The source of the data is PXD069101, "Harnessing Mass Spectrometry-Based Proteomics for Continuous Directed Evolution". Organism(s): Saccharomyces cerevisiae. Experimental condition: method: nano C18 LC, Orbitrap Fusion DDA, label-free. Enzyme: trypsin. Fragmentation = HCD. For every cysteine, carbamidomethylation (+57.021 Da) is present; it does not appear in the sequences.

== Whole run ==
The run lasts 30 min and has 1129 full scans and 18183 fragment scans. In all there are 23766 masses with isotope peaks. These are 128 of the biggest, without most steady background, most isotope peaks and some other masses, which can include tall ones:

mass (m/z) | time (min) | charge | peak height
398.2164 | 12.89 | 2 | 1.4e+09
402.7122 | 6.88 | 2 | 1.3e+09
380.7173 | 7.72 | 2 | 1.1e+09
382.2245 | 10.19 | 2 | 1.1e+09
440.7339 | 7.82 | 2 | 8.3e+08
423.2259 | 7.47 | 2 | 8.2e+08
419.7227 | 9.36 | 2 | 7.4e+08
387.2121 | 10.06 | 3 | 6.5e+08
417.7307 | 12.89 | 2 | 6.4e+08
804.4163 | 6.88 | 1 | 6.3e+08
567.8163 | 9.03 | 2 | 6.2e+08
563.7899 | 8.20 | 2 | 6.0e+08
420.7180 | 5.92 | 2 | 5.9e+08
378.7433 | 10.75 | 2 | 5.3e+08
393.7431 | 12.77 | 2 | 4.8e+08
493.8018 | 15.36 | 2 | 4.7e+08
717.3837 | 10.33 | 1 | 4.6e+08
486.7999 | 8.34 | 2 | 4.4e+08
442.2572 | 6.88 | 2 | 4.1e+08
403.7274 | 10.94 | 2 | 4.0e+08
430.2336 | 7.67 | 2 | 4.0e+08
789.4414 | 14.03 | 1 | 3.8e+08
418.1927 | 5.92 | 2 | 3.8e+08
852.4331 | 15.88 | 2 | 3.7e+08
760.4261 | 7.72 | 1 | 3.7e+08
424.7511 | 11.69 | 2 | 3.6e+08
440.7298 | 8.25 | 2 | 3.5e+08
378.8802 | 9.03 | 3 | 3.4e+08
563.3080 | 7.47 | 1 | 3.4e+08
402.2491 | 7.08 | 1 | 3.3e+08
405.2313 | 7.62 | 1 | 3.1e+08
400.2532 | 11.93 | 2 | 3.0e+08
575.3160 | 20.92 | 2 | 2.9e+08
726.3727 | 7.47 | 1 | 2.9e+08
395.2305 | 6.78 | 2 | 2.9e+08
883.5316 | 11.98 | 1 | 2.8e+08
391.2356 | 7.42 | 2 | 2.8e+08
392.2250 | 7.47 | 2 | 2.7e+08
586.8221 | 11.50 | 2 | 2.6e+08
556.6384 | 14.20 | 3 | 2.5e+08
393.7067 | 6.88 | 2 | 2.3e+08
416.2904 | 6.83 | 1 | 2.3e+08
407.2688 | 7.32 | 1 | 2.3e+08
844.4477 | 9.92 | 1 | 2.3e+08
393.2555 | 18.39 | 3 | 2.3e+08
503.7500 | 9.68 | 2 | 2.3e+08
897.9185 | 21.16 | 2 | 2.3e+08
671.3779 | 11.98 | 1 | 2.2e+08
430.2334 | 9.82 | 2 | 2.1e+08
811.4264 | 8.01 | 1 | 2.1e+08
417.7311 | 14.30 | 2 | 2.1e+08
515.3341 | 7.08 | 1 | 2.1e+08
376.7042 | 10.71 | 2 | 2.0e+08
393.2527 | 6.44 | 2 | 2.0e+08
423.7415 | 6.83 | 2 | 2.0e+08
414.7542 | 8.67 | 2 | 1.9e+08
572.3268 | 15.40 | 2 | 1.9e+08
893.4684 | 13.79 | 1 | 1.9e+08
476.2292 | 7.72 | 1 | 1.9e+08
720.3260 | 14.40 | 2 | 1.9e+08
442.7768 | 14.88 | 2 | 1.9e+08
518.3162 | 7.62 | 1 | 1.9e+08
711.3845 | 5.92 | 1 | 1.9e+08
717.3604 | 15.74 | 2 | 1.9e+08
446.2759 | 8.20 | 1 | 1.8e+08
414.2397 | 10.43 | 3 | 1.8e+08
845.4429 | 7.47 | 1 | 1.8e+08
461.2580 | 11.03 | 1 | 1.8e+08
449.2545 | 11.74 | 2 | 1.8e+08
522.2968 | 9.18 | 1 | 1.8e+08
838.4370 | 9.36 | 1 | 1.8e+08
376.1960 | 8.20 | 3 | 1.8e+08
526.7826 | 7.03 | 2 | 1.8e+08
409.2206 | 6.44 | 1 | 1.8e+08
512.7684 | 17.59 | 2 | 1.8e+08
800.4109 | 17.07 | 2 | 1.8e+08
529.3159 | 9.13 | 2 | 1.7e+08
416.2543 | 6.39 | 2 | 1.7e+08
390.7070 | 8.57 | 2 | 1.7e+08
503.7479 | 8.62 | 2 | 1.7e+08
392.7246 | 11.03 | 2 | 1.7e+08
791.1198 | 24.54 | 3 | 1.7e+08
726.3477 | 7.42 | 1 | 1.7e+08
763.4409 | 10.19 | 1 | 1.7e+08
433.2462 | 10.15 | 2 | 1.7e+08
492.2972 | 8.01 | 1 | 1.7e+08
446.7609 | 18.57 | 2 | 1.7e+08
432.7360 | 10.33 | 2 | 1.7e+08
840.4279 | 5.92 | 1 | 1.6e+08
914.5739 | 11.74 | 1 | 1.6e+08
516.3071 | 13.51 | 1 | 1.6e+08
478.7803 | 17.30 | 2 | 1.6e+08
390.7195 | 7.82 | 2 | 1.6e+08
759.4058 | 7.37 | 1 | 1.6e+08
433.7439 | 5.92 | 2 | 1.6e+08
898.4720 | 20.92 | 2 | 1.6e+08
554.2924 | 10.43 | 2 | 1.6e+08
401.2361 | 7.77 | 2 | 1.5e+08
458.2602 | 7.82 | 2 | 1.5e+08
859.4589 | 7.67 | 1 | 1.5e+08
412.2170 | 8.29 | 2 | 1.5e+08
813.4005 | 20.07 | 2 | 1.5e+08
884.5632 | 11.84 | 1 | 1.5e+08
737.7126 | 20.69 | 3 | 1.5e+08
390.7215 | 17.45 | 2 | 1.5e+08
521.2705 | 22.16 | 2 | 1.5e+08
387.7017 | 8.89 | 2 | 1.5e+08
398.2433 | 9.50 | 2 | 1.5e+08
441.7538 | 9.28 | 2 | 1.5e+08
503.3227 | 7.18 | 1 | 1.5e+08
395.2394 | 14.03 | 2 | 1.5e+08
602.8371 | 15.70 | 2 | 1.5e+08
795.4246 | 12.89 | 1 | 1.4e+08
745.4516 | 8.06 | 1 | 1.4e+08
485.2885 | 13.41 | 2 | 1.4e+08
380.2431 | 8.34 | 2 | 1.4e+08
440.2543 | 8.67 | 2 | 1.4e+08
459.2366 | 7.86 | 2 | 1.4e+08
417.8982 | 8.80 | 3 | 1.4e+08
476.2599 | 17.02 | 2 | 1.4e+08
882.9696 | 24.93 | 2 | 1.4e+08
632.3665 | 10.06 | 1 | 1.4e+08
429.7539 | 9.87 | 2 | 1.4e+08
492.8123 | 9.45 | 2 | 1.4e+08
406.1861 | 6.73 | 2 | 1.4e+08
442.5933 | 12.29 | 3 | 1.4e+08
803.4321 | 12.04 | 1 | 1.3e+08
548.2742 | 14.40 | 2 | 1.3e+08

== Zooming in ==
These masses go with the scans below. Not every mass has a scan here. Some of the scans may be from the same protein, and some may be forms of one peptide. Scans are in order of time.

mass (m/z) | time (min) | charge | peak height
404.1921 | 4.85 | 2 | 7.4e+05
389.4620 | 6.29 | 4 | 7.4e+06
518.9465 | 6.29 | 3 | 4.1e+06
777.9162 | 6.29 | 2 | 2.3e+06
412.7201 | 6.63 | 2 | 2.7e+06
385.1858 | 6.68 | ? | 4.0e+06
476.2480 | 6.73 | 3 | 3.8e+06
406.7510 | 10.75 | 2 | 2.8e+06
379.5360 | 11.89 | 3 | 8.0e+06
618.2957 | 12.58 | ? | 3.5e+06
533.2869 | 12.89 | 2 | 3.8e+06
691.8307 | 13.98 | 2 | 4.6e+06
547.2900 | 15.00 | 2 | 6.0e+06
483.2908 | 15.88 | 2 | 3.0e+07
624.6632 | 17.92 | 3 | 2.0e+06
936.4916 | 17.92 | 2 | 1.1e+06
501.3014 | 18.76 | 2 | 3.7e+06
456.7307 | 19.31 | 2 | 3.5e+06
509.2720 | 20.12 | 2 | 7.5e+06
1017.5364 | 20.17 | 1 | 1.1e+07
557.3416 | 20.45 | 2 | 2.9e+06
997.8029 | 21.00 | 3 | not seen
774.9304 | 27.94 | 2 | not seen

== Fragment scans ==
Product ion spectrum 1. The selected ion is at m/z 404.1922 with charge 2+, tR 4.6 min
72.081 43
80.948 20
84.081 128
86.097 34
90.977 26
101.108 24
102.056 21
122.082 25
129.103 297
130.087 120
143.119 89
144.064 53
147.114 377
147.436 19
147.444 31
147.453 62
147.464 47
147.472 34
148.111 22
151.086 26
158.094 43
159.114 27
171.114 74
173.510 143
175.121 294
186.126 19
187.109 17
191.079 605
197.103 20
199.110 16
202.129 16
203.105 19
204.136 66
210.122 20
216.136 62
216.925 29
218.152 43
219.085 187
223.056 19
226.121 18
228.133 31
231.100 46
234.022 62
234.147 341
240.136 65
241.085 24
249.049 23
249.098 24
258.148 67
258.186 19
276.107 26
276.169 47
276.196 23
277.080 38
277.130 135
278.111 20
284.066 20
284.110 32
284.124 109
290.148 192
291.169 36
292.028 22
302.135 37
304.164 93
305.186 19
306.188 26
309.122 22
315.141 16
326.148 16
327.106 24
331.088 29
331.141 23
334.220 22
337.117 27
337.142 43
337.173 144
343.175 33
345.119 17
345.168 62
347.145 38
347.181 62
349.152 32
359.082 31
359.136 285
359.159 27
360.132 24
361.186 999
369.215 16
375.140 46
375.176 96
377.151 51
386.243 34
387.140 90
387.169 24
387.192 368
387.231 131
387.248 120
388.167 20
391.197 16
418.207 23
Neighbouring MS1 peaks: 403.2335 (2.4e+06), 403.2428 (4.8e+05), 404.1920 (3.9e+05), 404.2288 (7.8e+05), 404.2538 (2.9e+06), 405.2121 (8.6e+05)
Proposed sequence: none found

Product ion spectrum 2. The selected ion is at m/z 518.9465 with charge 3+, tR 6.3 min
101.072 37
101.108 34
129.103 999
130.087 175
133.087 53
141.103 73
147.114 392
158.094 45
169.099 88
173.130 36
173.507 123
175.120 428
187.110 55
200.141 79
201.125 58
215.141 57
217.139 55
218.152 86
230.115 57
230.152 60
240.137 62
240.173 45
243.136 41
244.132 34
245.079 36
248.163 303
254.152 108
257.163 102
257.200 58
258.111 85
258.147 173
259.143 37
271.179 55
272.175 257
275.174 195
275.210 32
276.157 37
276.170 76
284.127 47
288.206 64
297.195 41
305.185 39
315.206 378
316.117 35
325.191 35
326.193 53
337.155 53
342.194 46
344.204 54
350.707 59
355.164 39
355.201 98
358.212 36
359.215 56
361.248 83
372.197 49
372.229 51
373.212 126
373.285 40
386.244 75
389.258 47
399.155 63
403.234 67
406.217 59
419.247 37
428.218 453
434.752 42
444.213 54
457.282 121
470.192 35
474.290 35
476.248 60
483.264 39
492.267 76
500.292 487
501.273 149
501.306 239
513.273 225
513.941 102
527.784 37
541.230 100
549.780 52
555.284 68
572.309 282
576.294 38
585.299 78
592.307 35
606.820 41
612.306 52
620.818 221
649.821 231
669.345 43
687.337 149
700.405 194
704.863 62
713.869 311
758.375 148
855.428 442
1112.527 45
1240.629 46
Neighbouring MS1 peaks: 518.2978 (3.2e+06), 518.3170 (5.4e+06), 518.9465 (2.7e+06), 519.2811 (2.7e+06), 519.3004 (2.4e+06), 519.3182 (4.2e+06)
Proposed sequence: KKDEAKPADDAAPAK, 99%
Peak annotations:
ion	m/z
a1	101.108
b2++	129.103
y1-NH3	130.087
internal PA-CO	141.103
y1	147.114
internal PA	169.099
y2-H2O	200.141
y2-NH3	201.125
y2	218.152
internal AAP	240.137
b2-NH3	240.173
internal KD	244.132
internal DE	245.079
b2	257.200
internal DAA	258.111
internal PAD	284.127
y3-H2O	297.195
y3	315.206
internal DEA	316.117
b6-NH3++	342.194
b6++	350.707
internal DAAP	355.164
b3-NH3	355.201
b3	372.229
y4	386.244
internal PADD	399.155
y9++	428.218
b8++	434.752
internal KDEA	444.213
y5	457.282
internal PADDA	470.192
y14+++	476.248
b4-H2O	483.264
b9++	492.267
b4	501.273
p-NH3+++	513.273
y11++	527.784
internal PADDAA	541.230
b10++	549.780
b5-NH3	555.284
b5	572.309
b11-H2O++	576.294
b11++	585.299
y12++	592.307
b12-NH3++	612.306
b12++	620.818
y13++	649.821
b13++	669.345
y7	687.337
b6	700.405
b14++	704.863
y14++	713.869
y8	758.375
y9	855.428
b12	1240.629

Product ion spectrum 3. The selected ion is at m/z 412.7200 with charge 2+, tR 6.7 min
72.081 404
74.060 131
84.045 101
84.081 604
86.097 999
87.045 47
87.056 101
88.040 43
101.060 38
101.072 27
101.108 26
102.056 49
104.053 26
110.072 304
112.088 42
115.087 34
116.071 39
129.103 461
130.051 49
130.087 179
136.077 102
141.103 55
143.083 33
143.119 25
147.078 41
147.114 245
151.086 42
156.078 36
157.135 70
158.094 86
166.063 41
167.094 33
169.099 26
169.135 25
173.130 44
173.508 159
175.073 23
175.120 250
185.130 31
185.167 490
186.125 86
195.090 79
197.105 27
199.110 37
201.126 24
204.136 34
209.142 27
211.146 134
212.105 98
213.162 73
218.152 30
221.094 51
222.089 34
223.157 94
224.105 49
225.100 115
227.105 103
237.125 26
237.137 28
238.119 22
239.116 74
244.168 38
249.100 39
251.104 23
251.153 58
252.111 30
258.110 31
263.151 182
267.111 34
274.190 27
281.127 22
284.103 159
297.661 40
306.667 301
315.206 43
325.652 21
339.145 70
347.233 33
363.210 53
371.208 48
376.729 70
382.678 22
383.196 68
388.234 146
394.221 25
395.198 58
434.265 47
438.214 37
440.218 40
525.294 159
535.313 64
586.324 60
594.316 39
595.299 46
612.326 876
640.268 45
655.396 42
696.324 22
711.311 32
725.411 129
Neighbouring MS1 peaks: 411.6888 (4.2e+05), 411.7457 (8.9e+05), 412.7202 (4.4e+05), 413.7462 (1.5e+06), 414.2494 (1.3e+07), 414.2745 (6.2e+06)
Proposed sequence: THPNIDK, 55%
Peak annotations:
ion	m/z
a1	74.060
imm(K-NH3)	84.081
imm(L/I)	86.097
imm(N)	87.056
imm(D)	88.040
imm(K)	101.108
imm(H)	110.072
y1-H2O	129.103
y1-NH3	130.087
y1	147.114
b2	239.116
y5	586.324

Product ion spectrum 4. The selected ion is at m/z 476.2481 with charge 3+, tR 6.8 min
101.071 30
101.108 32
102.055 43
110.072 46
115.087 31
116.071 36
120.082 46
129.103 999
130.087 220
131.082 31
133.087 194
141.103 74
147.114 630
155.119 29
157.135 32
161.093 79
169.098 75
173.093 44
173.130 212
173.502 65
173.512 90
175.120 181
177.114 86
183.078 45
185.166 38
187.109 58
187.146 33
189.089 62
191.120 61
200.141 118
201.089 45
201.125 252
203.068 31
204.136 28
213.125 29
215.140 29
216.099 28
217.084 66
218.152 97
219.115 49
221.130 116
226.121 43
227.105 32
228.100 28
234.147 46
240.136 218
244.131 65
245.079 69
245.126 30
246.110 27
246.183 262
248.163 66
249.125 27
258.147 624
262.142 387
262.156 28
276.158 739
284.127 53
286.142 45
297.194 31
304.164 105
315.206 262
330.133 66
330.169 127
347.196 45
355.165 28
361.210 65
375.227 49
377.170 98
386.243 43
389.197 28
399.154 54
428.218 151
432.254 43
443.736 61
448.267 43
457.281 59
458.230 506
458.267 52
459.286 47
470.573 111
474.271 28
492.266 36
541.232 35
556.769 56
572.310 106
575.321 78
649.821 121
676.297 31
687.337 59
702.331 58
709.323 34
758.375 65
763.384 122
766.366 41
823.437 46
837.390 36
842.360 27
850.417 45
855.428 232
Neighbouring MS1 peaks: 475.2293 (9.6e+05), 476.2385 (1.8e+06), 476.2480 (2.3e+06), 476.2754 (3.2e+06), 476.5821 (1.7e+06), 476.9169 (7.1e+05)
Relative to scan 2, the neutral mass is about 128.10 Da lighter. The peaks in common include that scan's y1, y2, y3, y4, y5, y7, y8 and y13++. Moved by the same mass, divided by the ion's charge: scan 2's b3 to 244.131 (b2 here), b6 to 572.310 (b5 here), b9++ to 428.218 (b8++ here), b12++ to 556.769 (b11++ here).
Proposed sequence: KDEAKPADDAAPAK, 99%
Peak annotations:
ion	m/z
a1	101.108
imm(E)	102.055
y1-H2O	129.103
y1-NH3	130.087
y1	147.114
y2-H2O	200.141
y2-NH3	201.125
y2	218.152
b2-H2O	226.121
b2-NH3	227.105
internal AAP	240.136
b2	244.131
internal PAD	284.127
y3-H2O	297.194
y3	315.206
b3-H2O	355.165
y4	386.243
internal PADD	399.154
b8++	428.218
y5	457.281
p-NH3+++	470.573
y10++	492.266
internal PADDAA	541.232
b11++	556.769
b5	572.310
y13++	649.821
y7	687.337
y8	758.375
b8	855.428

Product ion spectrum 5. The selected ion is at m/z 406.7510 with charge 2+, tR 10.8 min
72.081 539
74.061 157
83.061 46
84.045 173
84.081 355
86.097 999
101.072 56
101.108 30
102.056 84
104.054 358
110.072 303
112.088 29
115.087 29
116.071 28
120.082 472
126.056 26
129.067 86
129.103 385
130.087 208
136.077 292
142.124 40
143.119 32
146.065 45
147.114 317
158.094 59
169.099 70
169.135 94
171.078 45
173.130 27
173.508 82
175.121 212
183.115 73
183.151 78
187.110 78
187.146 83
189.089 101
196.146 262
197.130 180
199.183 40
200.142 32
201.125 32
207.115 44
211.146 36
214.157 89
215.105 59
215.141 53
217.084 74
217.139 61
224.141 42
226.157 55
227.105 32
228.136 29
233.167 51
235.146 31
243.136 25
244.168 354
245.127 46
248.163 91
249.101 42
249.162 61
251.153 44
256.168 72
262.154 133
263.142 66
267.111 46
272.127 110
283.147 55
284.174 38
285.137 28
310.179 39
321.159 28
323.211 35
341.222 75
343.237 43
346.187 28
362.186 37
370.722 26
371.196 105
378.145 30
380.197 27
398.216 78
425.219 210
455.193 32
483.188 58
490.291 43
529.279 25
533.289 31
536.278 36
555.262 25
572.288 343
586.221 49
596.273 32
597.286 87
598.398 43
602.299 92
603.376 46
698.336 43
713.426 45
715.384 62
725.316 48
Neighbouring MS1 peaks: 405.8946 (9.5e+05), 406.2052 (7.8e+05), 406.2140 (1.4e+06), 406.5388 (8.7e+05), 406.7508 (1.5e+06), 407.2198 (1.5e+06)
Proposed sequence: VDGVVVPK, 99%
Peak annotations:
ion	m/z
imm(V)	72.081
imm(K-NH3)	84.081
imm(K)	101.108
y1-H2O	129.103
y1-NH3	130.087
y1	147.114
a2	187.110
b2	215.105
y2-H2O	226.157
y2	244.168
b3	272.127
y3	343.237
b4	371.196
y6	598.398
y7	713.426

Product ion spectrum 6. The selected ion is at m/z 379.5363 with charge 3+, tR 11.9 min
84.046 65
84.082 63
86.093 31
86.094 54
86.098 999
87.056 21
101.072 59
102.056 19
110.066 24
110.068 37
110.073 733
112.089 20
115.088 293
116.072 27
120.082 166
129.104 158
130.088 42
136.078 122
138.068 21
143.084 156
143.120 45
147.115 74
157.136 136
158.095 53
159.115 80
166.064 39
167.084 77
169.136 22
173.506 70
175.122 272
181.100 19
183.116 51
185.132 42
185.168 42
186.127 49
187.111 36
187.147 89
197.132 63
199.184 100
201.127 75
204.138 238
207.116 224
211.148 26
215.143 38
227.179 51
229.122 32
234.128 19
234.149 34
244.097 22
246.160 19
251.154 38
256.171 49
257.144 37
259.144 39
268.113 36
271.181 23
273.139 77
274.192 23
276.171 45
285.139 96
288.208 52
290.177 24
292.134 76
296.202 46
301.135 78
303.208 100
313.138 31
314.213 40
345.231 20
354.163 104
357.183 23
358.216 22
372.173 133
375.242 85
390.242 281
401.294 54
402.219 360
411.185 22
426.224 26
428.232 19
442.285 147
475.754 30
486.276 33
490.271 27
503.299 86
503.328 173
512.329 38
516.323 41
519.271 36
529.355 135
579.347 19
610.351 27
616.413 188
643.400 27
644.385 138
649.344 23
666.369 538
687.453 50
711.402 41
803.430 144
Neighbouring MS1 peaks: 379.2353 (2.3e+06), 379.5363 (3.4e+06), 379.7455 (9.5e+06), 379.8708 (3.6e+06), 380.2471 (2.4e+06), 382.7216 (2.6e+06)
Proposed sequence: VSFHYQVTR, 99%
Peak annotations:
ion	m/z
imm(Q-NH3)	84.046
imm(Q)	101.072
imm(H)	110.073
imm(R-NH3)	112.089
imm(F)	120.082
imm(Y)	136.078
y1-NH3	158.095
a2	159.115
y1	175.122
b2	187.111
y2-NH3	259.144
y2	276.171
internal SFH-H2O	354.163
y3-NH3	358.216
internal SFH	372.173
y3	375.242
y6++	402.219
y7++	475.754
y4-NH3	486.276
y4	503.299
y8++	519.271
y5-NH3	649.344
y5	666.369
y6	803.430
Likely co-fragmented peptide: AALLSVGK [z=2] - b2 143.084, y1 147.115, y2 204.138, b3 256.171, y3 303.208, y4 390.242, y5 503.328, y6 616.413, y7 687.453

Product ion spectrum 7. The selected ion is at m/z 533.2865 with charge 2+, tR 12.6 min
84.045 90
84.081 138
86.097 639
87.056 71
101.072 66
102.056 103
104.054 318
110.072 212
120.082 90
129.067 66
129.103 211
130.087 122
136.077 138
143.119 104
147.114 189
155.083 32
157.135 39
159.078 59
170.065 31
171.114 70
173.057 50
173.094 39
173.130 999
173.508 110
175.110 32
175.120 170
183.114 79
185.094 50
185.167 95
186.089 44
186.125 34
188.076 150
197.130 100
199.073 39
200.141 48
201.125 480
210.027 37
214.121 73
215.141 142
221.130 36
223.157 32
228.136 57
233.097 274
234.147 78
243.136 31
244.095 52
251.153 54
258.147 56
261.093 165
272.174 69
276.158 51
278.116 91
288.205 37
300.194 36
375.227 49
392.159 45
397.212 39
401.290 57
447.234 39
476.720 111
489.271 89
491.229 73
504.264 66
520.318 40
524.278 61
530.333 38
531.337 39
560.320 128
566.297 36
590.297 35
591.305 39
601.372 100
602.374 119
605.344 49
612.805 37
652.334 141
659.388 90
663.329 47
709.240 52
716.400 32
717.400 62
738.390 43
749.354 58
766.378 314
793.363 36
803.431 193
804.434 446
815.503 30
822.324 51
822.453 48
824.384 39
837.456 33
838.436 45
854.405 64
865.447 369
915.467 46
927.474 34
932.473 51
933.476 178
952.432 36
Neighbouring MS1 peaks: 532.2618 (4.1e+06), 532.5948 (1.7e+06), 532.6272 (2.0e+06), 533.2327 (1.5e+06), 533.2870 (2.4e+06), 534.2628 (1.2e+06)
Proposed sequence: SLVNYNVEK, 99%
Peak annotations:
ion	m/z
imm(E-H2O)	84.045
imm(K-NH3)	84.081
imm(L/I)	86.097
imm(N)	87.056
imm(E)	102.056
y1-H2O	129.103
y1-NH3	130.087
imm(Y)	136.077
y1	147.114
a2	173.130
b2-H2O	183.114
b2	201.125
y2-H2O	258.147
y2	276.158
b3	300.194
y3	375.227
internal NYN	392.159
b4-NH3	397.212
y4	489.271
internal VNYN	491.229
p-H2O++	524.278
y5	652.334
y6-NH3	749.354
y6	766.378
y7	865.447

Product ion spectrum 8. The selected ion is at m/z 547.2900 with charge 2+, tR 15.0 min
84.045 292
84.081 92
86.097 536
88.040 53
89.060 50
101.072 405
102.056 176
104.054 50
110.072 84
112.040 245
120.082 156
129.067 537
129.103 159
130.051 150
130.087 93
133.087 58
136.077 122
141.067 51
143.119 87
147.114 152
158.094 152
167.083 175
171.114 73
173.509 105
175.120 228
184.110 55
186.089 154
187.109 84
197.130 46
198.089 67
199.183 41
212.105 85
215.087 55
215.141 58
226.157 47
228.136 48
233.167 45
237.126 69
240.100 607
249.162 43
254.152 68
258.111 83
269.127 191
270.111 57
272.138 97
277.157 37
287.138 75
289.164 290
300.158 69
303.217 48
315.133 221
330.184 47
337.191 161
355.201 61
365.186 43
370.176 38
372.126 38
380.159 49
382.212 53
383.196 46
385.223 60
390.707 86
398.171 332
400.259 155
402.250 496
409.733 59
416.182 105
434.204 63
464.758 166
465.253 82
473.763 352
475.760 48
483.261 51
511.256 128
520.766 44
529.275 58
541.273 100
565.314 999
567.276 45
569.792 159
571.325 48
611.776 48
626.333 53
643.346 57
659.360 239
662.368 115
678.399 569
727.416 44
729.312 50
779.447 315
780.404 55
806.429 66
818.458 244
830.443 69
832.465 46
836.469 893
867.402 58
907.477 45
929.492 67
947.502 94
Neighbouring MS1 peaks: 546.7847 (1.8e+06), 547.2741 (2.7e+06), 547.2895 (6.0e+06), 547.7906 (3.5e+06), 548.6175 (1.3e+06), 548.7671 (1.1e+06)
Proposed sequence: [+42.0106]-SQGTLYINR, 99%
Peak annotations:
ion	m/z
imm(Q-NH3)	84.045
imm(L/I)	86.097
imm(Q)	101.072
a1	102.056
b1	130.051
imm(Y)	136.077
y1-NH3	158.094
y1	175.120
internal QG	186.089
internal TL-H2O	197.130
internal TL	215.141
internal IN	228.136
b2-H2O	240.100
internal LY-CO	249.162
b2	258.111
y2-NH3	272.138
internal LY	277.157
a3	287.138
y2	289.164
b3	315.133
y3-NH3	385.223
b4-H2O	398.171
y3	402.250
y7-H2O++	409.733
b4	416.182
y8-H2O++	473.763
b5-H2O	511.256
y4	565.314
y5	678.399
y6	779.447
y7-H2O	818.458
y7	836.469
y8-NH3	947.502

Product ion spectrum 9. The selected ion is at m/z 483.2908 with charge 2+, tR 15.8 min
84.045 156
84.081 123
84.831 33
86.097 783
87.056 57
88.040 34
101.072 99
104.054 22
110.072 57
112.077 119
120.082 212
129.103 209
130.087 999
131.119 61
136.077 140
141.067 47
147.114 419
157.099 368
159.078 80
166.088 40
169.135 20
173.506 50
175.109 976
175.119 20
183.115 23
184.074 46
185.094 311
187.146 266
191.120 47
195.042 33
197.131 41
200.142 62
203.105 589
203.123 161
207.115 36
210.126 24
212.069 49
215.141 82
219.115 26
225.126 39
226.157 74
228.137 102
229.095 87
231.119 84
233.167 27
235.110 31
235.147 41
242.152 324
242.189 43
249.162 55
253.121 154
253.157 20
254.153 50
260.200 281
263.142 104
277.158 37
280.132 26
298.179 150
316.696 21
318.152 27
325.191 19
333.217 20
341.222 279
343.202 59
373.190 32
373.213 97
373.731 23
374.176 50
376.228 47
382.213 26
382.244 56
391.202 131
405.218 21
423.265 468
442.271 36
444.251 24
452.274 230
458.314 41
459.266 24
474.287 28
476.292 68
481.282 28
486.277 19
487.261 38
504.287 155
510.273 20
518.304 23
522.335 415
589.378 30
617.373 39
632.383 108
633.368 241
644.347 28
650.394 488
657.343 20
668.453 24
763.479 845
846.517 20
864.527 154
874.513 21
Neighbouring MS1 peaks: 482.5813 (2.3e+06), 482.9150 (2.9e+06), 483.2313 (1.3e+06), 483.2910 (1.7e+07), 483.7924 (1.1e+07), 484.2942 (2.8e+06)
Proposed sequence: TNLLTYIK, 60% / TLNLTYIK, 35%
Peak annotations (best match):
ion	m/z
imm(K-NH3)	84.081
imm(L/I)	86.097
imm(N)	87.056
y1-H2O	129.103
y1-NH3	130.087
imm(Y)	136.077
y1	147.114
y2-H2O	242.189
y2	260.200
internal NLL	341.222
y3	423.265
b4	442.271
p-H2O++	474.287
y7-H2O	846.517
y7	864.527

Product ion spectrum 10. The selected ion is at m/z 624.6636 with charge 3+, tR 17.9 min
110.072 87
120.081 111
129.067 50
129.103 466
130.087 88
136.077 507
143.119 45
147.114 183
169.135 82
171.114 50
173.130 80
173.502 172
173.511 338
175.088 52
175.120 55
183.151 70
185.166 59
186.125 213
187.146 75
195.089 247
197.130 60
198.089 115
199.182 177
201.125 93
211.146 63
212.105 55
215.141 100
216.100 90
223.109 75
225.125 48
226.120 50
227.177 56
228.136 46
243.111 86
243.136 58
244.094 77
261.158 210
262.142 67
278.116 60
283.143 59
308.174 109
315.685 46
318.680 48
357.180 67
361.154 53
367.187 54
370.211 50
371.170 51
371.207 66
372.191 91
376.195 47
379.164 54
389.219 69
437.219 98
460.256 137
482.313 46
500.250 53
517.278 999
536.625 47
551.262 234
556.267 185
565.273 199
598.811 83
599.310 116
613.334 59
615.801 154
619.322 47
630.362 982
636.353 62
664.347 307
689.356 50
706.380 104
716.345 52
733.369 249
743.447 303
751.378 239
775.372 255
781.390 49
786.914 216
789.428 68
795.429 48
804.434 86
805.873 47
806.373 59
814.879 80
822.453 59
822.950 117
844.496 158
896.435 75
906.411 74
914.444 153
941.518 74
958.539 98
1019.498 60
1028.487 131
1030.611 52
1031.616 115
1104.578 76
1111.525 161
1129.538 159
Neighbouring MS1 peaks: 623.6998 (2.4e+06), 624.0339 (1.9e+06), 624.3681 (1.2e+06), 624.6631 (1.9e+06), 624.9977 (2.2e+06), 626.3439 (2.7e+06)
Proposed sequence: GHLENISYNTLIGAQNK, 99%
Peak annotations:
ion	m/z
imm(H)	110.072
internal GA	129.067
y1-H2O	129.103
y1-NH3	130.087
imm(Y)	136.077
internal IG-CO	143.119
y1	147.114
internal IG	171.114
internal IS-CO	173.130
internal TL-CO	187.146
b2	195.089
internal TL-H2O	197.130
internal NT-H2O	198.089
internal LI-CO	199.182
internal IS	201.125
internal TL	215.141
internal NT	216.100
internal LE-H2O	225.125
internal LI	227.177
internal NI	228.136
internal QN	243.111
internal LE	243.136
internal EN	244.094
y2	261.158
internal YN	278.116
b3	308.174
y6++	315.685
internal LEN	357.180
internal YNT-H2O	361.154
b7-H2O++	367.187
internal IGAQ	370.211
internal GAQN	371.170
y3-H2O	371.207
y3-NH3	372.191
b7++	376.195
internal YNT	379.164
y3	389.219
b4	437.219
y4	460.256
y5-NH3	500.250
y5	517.278
b5	551.262
b10-H2O++	556.267
b10++	565.273
y6-NH3	613.334
y6	630.362
a6	636.353
b6	664.347
b7-H2O	733.369
y7	743.447
b7	751.378
y8	844.496
b8-H2O	896.435
b8	914.444
y9-NH3	941.518
y9	958.539
b9	1028.487
y10-NH3	1104.578
b10-H2O	1111.525
b10	1129.538

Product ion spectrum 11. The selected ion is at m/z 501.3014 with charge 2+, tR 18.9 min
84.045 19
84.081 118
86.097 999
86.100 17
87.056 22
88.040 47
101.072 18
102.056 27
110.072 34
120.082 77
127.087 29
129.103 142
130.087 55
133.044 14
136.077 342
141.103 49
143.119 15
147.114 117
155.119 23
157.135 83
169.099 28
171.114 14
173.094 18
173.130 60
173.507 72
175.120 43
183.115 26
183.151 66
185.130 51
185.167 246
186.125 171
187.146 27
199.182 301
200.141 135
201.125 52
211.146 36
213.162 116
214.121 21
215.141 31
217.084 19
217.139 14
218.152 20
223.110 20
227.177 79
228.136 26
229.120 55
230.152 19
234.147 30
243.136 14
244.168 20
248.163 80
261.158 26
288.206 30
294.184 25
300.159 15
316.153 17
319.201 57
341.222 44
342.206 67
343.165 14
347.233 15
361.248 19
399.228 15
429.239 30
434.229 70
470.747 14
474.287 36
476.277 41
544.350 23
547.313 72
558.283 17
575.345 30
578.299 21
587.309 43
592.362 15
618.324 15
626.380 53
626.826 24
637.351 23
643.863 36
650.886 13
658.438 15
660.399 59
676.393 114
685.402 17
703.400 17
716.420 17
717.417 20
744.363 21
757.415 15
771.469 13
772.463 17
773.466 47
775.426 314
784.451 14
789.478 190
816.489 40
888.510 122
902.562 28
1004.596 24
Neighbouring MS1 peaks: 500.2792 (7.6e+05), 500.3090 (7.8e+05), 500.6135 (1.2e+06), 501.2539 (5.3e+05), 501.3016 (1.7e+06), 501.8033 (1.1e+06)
Proposed sequence: ILDLIDTAK, 99%
Peak annotations:
ion	m/z
imm(K-NH3)	84.081
imm(L/I)	86.097
imm(D)	88.040
y1-H2O	129.103
y1-NH3	130.087
y1	147.114
a2	199.182
y2-H2O	200.141
y2-NH3	201.125
y2	218.152
b2	227.177
y3	319.201
b3	342.206
y4	434.229
y5	547.313
y6	660.399
y7-H2O	757.415
y7	775.426
b7	784.451
y8	888.510

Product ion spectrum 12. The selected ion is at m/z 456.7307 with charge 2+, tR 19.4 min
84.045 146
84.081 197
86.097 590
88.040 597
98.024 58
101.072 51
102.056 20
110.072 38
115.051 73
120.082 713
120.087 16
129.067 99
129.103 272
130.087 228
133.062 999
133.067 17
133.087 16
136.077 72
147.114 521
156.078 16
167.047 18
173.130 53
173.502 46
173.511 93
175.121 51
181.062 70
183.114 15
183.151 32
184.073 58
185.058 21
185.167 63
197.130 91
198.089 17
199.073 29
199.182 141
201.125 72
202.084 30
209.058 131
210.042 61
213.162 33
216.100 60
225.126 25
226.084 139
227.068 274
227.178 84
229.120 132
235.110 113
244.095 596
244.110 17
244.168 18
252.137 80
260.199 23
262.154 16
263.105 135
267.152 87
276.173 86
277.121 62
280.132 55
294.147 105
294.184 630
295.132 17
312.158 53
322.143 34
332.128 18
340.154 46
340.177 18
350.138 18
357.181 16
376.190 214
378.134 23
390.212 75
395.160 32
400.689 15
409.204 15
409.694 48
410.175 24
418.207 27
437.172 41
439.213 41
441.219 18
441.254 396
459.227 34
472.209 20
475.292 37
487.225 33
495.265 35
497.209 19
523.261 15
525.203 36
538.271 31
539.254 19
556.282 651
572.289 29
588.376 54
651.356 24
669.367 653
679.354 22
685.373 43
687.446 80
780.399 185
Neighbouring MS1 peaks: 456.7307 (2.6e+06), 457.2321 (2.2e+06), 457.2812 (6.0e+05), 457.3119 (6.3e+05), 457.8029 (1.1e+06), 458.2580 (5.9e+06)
Proposed sequence: DQIDFFK, 99%
Peak annotations:
ion	m/z
imm(Q-NH3)	84.045
imm(K-NH3)	84.081
imm(L/I)	86.097
a1	88.040
imm(Q)	101.072
imm(F)	120.082
y1-H2O	129.103
y1-NH3	130.087
y1	147.114
internal ID-CO	201.125
a2	216.100
b2-H2O	226.084
b2-NH3	227.068
internal ID	229.120
internal DF-CO	235.110
b2	244.095
internal DF	263.105
y2-H2O	276.173
y2	294.184
b3-NH3	340.154
b3	357.181
internal IDF	376.190
y6-H2O++	390.212
internal DFF	410.175
y3	441.254
b4	472.209
internal IDFF	523.261
y4-H2O	538.271
y4-NH3	539.254
y4	556.282
y5-H2O	651.356
y5	669.367
y6-NH3	780.399

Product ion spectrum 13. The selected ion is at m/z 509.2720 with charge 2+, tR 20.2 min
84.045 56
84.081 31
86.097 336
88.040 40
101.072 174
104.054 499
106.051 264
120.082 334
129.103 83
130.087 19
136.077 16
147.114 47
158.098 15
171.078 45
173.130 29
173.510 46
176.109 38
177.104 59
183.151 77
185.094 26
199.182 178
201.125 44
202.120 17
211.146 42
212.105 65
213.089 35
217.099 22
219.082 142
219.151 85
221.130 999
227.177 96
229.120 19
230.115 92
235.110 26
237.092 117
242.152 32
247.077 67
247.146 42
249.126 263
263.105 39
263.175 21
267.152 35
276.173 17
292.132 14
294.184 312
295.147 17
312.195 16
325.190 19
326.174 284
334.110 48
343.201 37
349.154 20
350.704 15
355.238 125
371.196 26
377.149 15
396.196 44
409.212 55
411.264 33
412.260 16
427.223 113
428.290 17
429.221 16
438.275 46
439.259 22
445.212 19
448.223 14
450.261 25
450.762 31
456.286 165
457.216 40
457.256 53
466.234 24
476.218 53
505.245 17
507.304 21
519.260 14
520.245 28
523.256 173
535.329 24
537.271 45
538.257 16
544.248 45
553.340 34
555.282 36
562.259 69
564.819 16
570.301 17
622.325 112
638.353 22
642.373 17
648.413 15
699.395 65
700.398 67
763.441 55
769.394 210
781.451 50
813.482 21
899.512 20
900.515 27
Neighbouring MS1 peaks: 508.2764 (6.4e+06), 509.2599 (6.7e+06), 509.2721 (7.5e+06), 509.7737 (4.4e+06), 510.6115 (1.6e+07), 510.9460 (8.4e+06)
Proposed sequence: LLQTPIDMS, 99%
Peak annotations:
ion	m/z
imm(Q-NH3)	84.045
imm(L/I)	86.097
y1-H2O	88.040
imm(Q)	101.072
imm(M)	104.054
y1	106.051
a2	199.182
y2-H2O	219.082
b2	227.177
y2	237.092
internal TPI-H2O	294.184
internal TPI	312.195
internal LQT-H2O	325.190
internal PID	326.174
y3-H2O	334.110
internal LQT	343.201
b3	355.238
internal TPID	427.223
a4	428.290
b4-H2O	438.275
b4-NH3	439.259
b4	456.286
internal PIDM	457.216
b5-H2O	535.329
y5-H2O	544.248
b5	553.340
y5	562.259
b6-H2O	648.413
b7-H2O	763.441
b7	781.451

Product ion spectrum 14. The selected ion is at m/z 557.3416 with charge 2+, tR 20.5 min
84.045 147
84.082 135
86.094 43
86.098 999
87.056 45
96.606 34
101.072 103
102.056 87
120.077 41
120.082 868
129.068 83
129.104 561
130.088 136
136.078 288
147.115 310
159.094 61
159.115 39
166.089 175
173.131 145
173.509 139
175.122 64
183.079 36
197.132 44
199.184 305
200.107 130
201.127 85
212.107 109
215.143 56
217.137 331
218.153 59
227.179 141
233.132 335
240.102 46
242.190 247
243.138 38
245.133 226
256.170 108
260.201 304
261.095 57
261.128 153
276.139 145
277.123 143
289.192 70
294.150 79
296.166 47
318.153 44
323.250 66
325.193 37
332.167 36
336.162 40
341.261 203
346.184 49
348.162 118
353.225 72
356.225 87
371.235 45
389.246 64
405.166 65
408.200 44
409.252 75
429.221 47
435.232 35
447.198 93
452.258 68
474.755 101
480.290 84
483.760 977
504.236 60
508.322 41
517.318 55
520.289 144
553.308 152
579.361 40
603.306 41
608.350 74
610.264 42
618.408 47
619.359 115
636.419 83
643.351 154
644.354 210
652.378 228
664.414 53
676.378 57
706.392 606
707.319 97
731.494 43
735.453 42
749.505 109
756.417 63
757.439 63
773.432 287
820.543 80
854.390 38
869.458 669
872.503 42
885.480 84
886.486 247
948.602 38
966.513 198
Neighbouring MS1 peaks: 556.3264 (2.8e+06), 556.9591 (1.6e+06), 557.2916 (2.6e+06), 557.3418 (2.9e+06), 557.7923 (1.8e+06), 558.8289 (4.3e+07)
Proposed sequence: LKVPPTIAQF, 99%
Peak annotations:
ion	m/z
imm(Q-NH3)	84.045
imm(K-NH3)	84.082
imm(L/I)	86.098
imm(Q)	101.072
imm(F)	120.082
y1	166.089
b2	242.190
y2-H2O	276.139
y2-NH3	277.123
y2	294.150
internal PPT	296.166
b3-H2O	323.250
b3	341.261
y3-NH3	348.162
internal PPTI	409.252
internal PPTIA	480.290
internal PPTIAQ	608.350
b6-H2O	618.408
b6	636.419
y6	676.378
b7-H2O	731.494
b7	749.505
y7	773.432
b8	820.543
y8	872.503
b9	948.602

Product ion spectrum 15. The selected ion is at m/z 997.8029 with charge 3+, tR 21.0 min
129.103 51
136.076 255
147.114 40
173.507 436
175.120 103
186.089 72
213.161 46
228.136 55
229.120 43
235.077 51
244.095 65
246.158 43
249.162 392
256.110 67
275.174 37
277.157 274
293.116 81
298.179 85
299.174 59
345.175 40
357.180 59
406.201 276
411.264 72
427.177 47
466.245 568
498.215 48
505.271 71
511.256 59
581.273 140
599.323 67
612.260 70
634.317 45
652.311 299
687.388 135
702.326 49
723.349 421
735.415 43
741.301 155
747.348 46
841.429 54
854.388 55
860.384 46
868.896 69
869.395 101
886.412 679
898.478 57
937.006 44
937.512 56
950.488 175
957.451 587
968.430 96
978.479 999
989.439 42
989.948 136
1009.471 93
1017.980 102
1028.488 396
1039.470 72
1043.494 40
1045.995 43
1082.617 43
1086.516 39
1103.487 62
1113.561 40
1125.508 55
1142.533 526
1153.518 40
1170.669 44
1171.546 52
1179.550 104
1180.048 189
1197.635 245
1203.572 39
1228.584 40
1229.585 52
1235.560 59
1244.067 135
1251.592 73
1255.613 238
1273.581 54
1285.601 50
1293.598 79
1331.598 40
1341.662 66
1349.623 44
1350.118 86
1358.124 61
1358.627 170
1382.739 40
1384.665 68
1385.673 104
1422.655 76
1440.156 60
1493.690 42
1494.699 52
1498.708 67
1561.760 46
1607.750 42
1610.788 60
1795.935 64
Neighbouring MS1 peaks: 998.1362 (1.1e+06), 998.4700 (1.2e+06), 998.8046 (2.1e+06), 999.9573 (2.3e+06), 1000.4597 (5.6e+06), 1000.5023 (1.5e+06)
Proposed sequence: IYEVEGM[+15.9949]RWAGNANELNAAYAADGYAR, 70% / IYEVEGMRW[+15.9949]AGNANELNAAYAADGYAR, 30%
Peak annotations (best match):
ion	m/z
imm(Y)	136.076
y1	175.120
internal NA	186.089
internal LN	228.136
internal EV	229.120
internal NE	244.095
y2	246.158
a2	249.162
b2	277.157
internal YE	293.116
internal LNA	299.174
internal NEL	357.180
b3	406.201
y4	466.245
b4	505.271
y5	581.273
b5	634.317
y6	652.311
y7	723.349
b13++	747.348
b15-NH3++	860.384
b15++	868.896
y8-NH3	869.395
y8	886.412
y9	957.451
b18-NH3++	1009.471
b18++	1017.980
y10	1028.488
y11-NH3	1125.508
y11	1142.533
y22++	1179.550
y22++ 13C	1180.048
y23-NH3++	1235.560
y23++	1244.067
b10	1251.592
y12	1255.613
y24++	1293.598
y25-NH3++	1349.623
y25-NH3++ 13C	1350.118
y25++	1358.124
y25++ 13C	1358.627
y13	1384.665
y13 13C	1385.673
b12	1422.655
b13	1493.690
b13 13C	1494.699
y14	1498.708
b14	1607.750

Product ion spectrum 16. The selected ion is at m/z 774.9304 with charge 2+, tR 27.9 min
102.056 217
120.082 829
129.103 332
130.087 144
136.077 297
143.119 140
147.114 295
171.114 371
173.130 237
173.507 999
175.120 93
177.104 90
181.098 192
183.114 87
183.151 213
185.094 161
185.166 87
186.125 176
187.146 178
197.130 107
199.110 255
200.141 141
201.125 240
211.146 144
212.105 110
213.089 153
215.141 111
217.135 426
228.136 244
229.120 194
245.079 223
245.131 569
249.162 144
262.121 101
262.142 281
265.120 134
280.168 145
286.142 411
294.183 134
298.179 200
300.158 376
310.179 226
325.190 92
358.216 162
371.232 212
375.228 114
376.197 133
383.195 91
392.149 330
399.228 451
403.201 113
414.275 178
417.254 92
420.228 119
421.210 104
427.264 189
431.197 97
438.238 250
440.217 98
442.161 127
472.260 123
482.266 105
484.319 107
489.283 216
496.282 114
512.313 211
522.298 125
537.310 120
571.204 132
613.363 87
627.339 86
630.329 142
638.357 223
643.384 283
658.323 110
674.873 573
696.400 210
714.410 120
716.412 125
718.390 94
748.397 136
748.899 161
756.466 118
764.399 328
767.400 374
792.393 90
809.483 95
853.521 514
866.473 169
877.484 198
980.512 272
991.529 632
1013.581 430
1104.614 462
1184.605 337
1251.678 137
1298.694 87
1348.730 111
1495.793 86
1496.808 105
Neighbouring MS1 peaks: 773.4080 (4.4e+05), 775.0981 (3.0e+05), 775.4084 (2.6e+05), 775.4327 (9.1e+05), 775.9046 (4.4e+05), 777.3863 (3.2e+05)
Proposed sequence: ISPFININQFIDK, 99%
Peak annotations:
ion	m/z
imm(F)	120.082
y1-H2O	129.103
y1-NH3	130.087
y1	147.114
a2	173.130
b2-H2O	183.114
b2	201.125
y2	262.142
b3-H2O	280.168
b3	298.179
internal PFI	358.216
y3	375.228
internal PFIN	472.260
y4	522.298
y11++	674.873
y12++	718.390
y6	764.399
y7	877.484
y8	991.529
y9	1104.614
y10	1251.678
y11	1348.730

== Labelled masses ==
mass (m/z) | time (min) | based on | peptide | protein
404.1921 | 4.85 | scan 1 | unknown | -
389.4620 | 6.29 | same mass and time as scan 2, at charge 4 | KKDEAKPADDAAPAK | TEF4
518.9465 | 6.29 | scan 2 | KKDEAKPADDAAPAK | TEF4
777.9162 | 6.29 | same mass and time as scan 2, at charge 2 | KKDEAKPADDAAPAK | TEF4
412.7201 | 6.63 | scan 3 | THPNIDK (uncertain) | RET2, if the peptide is right
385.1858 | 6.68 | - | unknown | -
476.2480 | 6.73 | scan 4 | KDEAKPADDAAPAK | TEF4
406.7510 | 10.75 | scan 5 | VDGVVVPK | OSH7
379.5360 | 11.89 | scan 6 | VSFHYQVTR | GLY1
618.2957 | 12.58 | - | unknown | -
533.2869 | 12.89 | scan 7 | SLVNYNVEK | LEU4
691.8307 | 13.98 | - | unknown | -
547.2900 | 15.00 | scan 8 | [+42.0106]-SQGTLYINR | TEF4
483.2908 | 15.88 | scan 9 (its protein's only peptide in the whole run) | TNLLTYIK (uncertain) | SPO74, if the peptide is right (rests on one peptide)
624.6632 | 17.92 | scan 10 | GHLENISYNTLIGAQNK | ACO2
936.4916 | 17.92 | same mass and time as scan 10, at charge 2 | GHLENISYNTLIGAQNK | ACO2
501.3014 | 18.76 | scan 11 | ILDLIDTAK | SOL2
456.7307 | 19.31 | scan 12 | DQIDFFK | ACO2
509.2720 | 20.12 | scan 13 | LLQTPIDMS | PDC1
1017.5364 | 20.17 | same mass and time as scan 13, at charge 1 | LLQTPIDMS | PDC1
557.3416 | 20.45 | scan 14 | LKVPPTIAQF | RPL8A (or a close relative)
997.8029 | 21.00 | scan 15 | IYEVEGM[+15.9949]RWAGNANELNAAYAADGYAR (site uncertain) | PDC1
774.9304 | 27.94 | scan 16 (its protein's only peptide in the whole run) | ISPFININQFIDK | PHO81 (rests on one peptide)

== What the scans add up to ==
- Scans 2, 4 and 8: 3 peptides of Elongation factor 1-gamma 2 (TEF4, P36008). These scans cover residues 2-10 and 235-249 of its 412 residues.
- Scans 10 and 12: 2 peptides of Homocitrate dehydratase, mitochondrial (ACO2, P39533). These scans cover residues 611-627 and 768-774 of its 789 residues.
- Scans 13 and 15: 2 peptides of Pyruvate decarboxylase isozyme 1 (PDC1, P06169). These scans cover residues 37-63 and 180-188 of its 563 residues.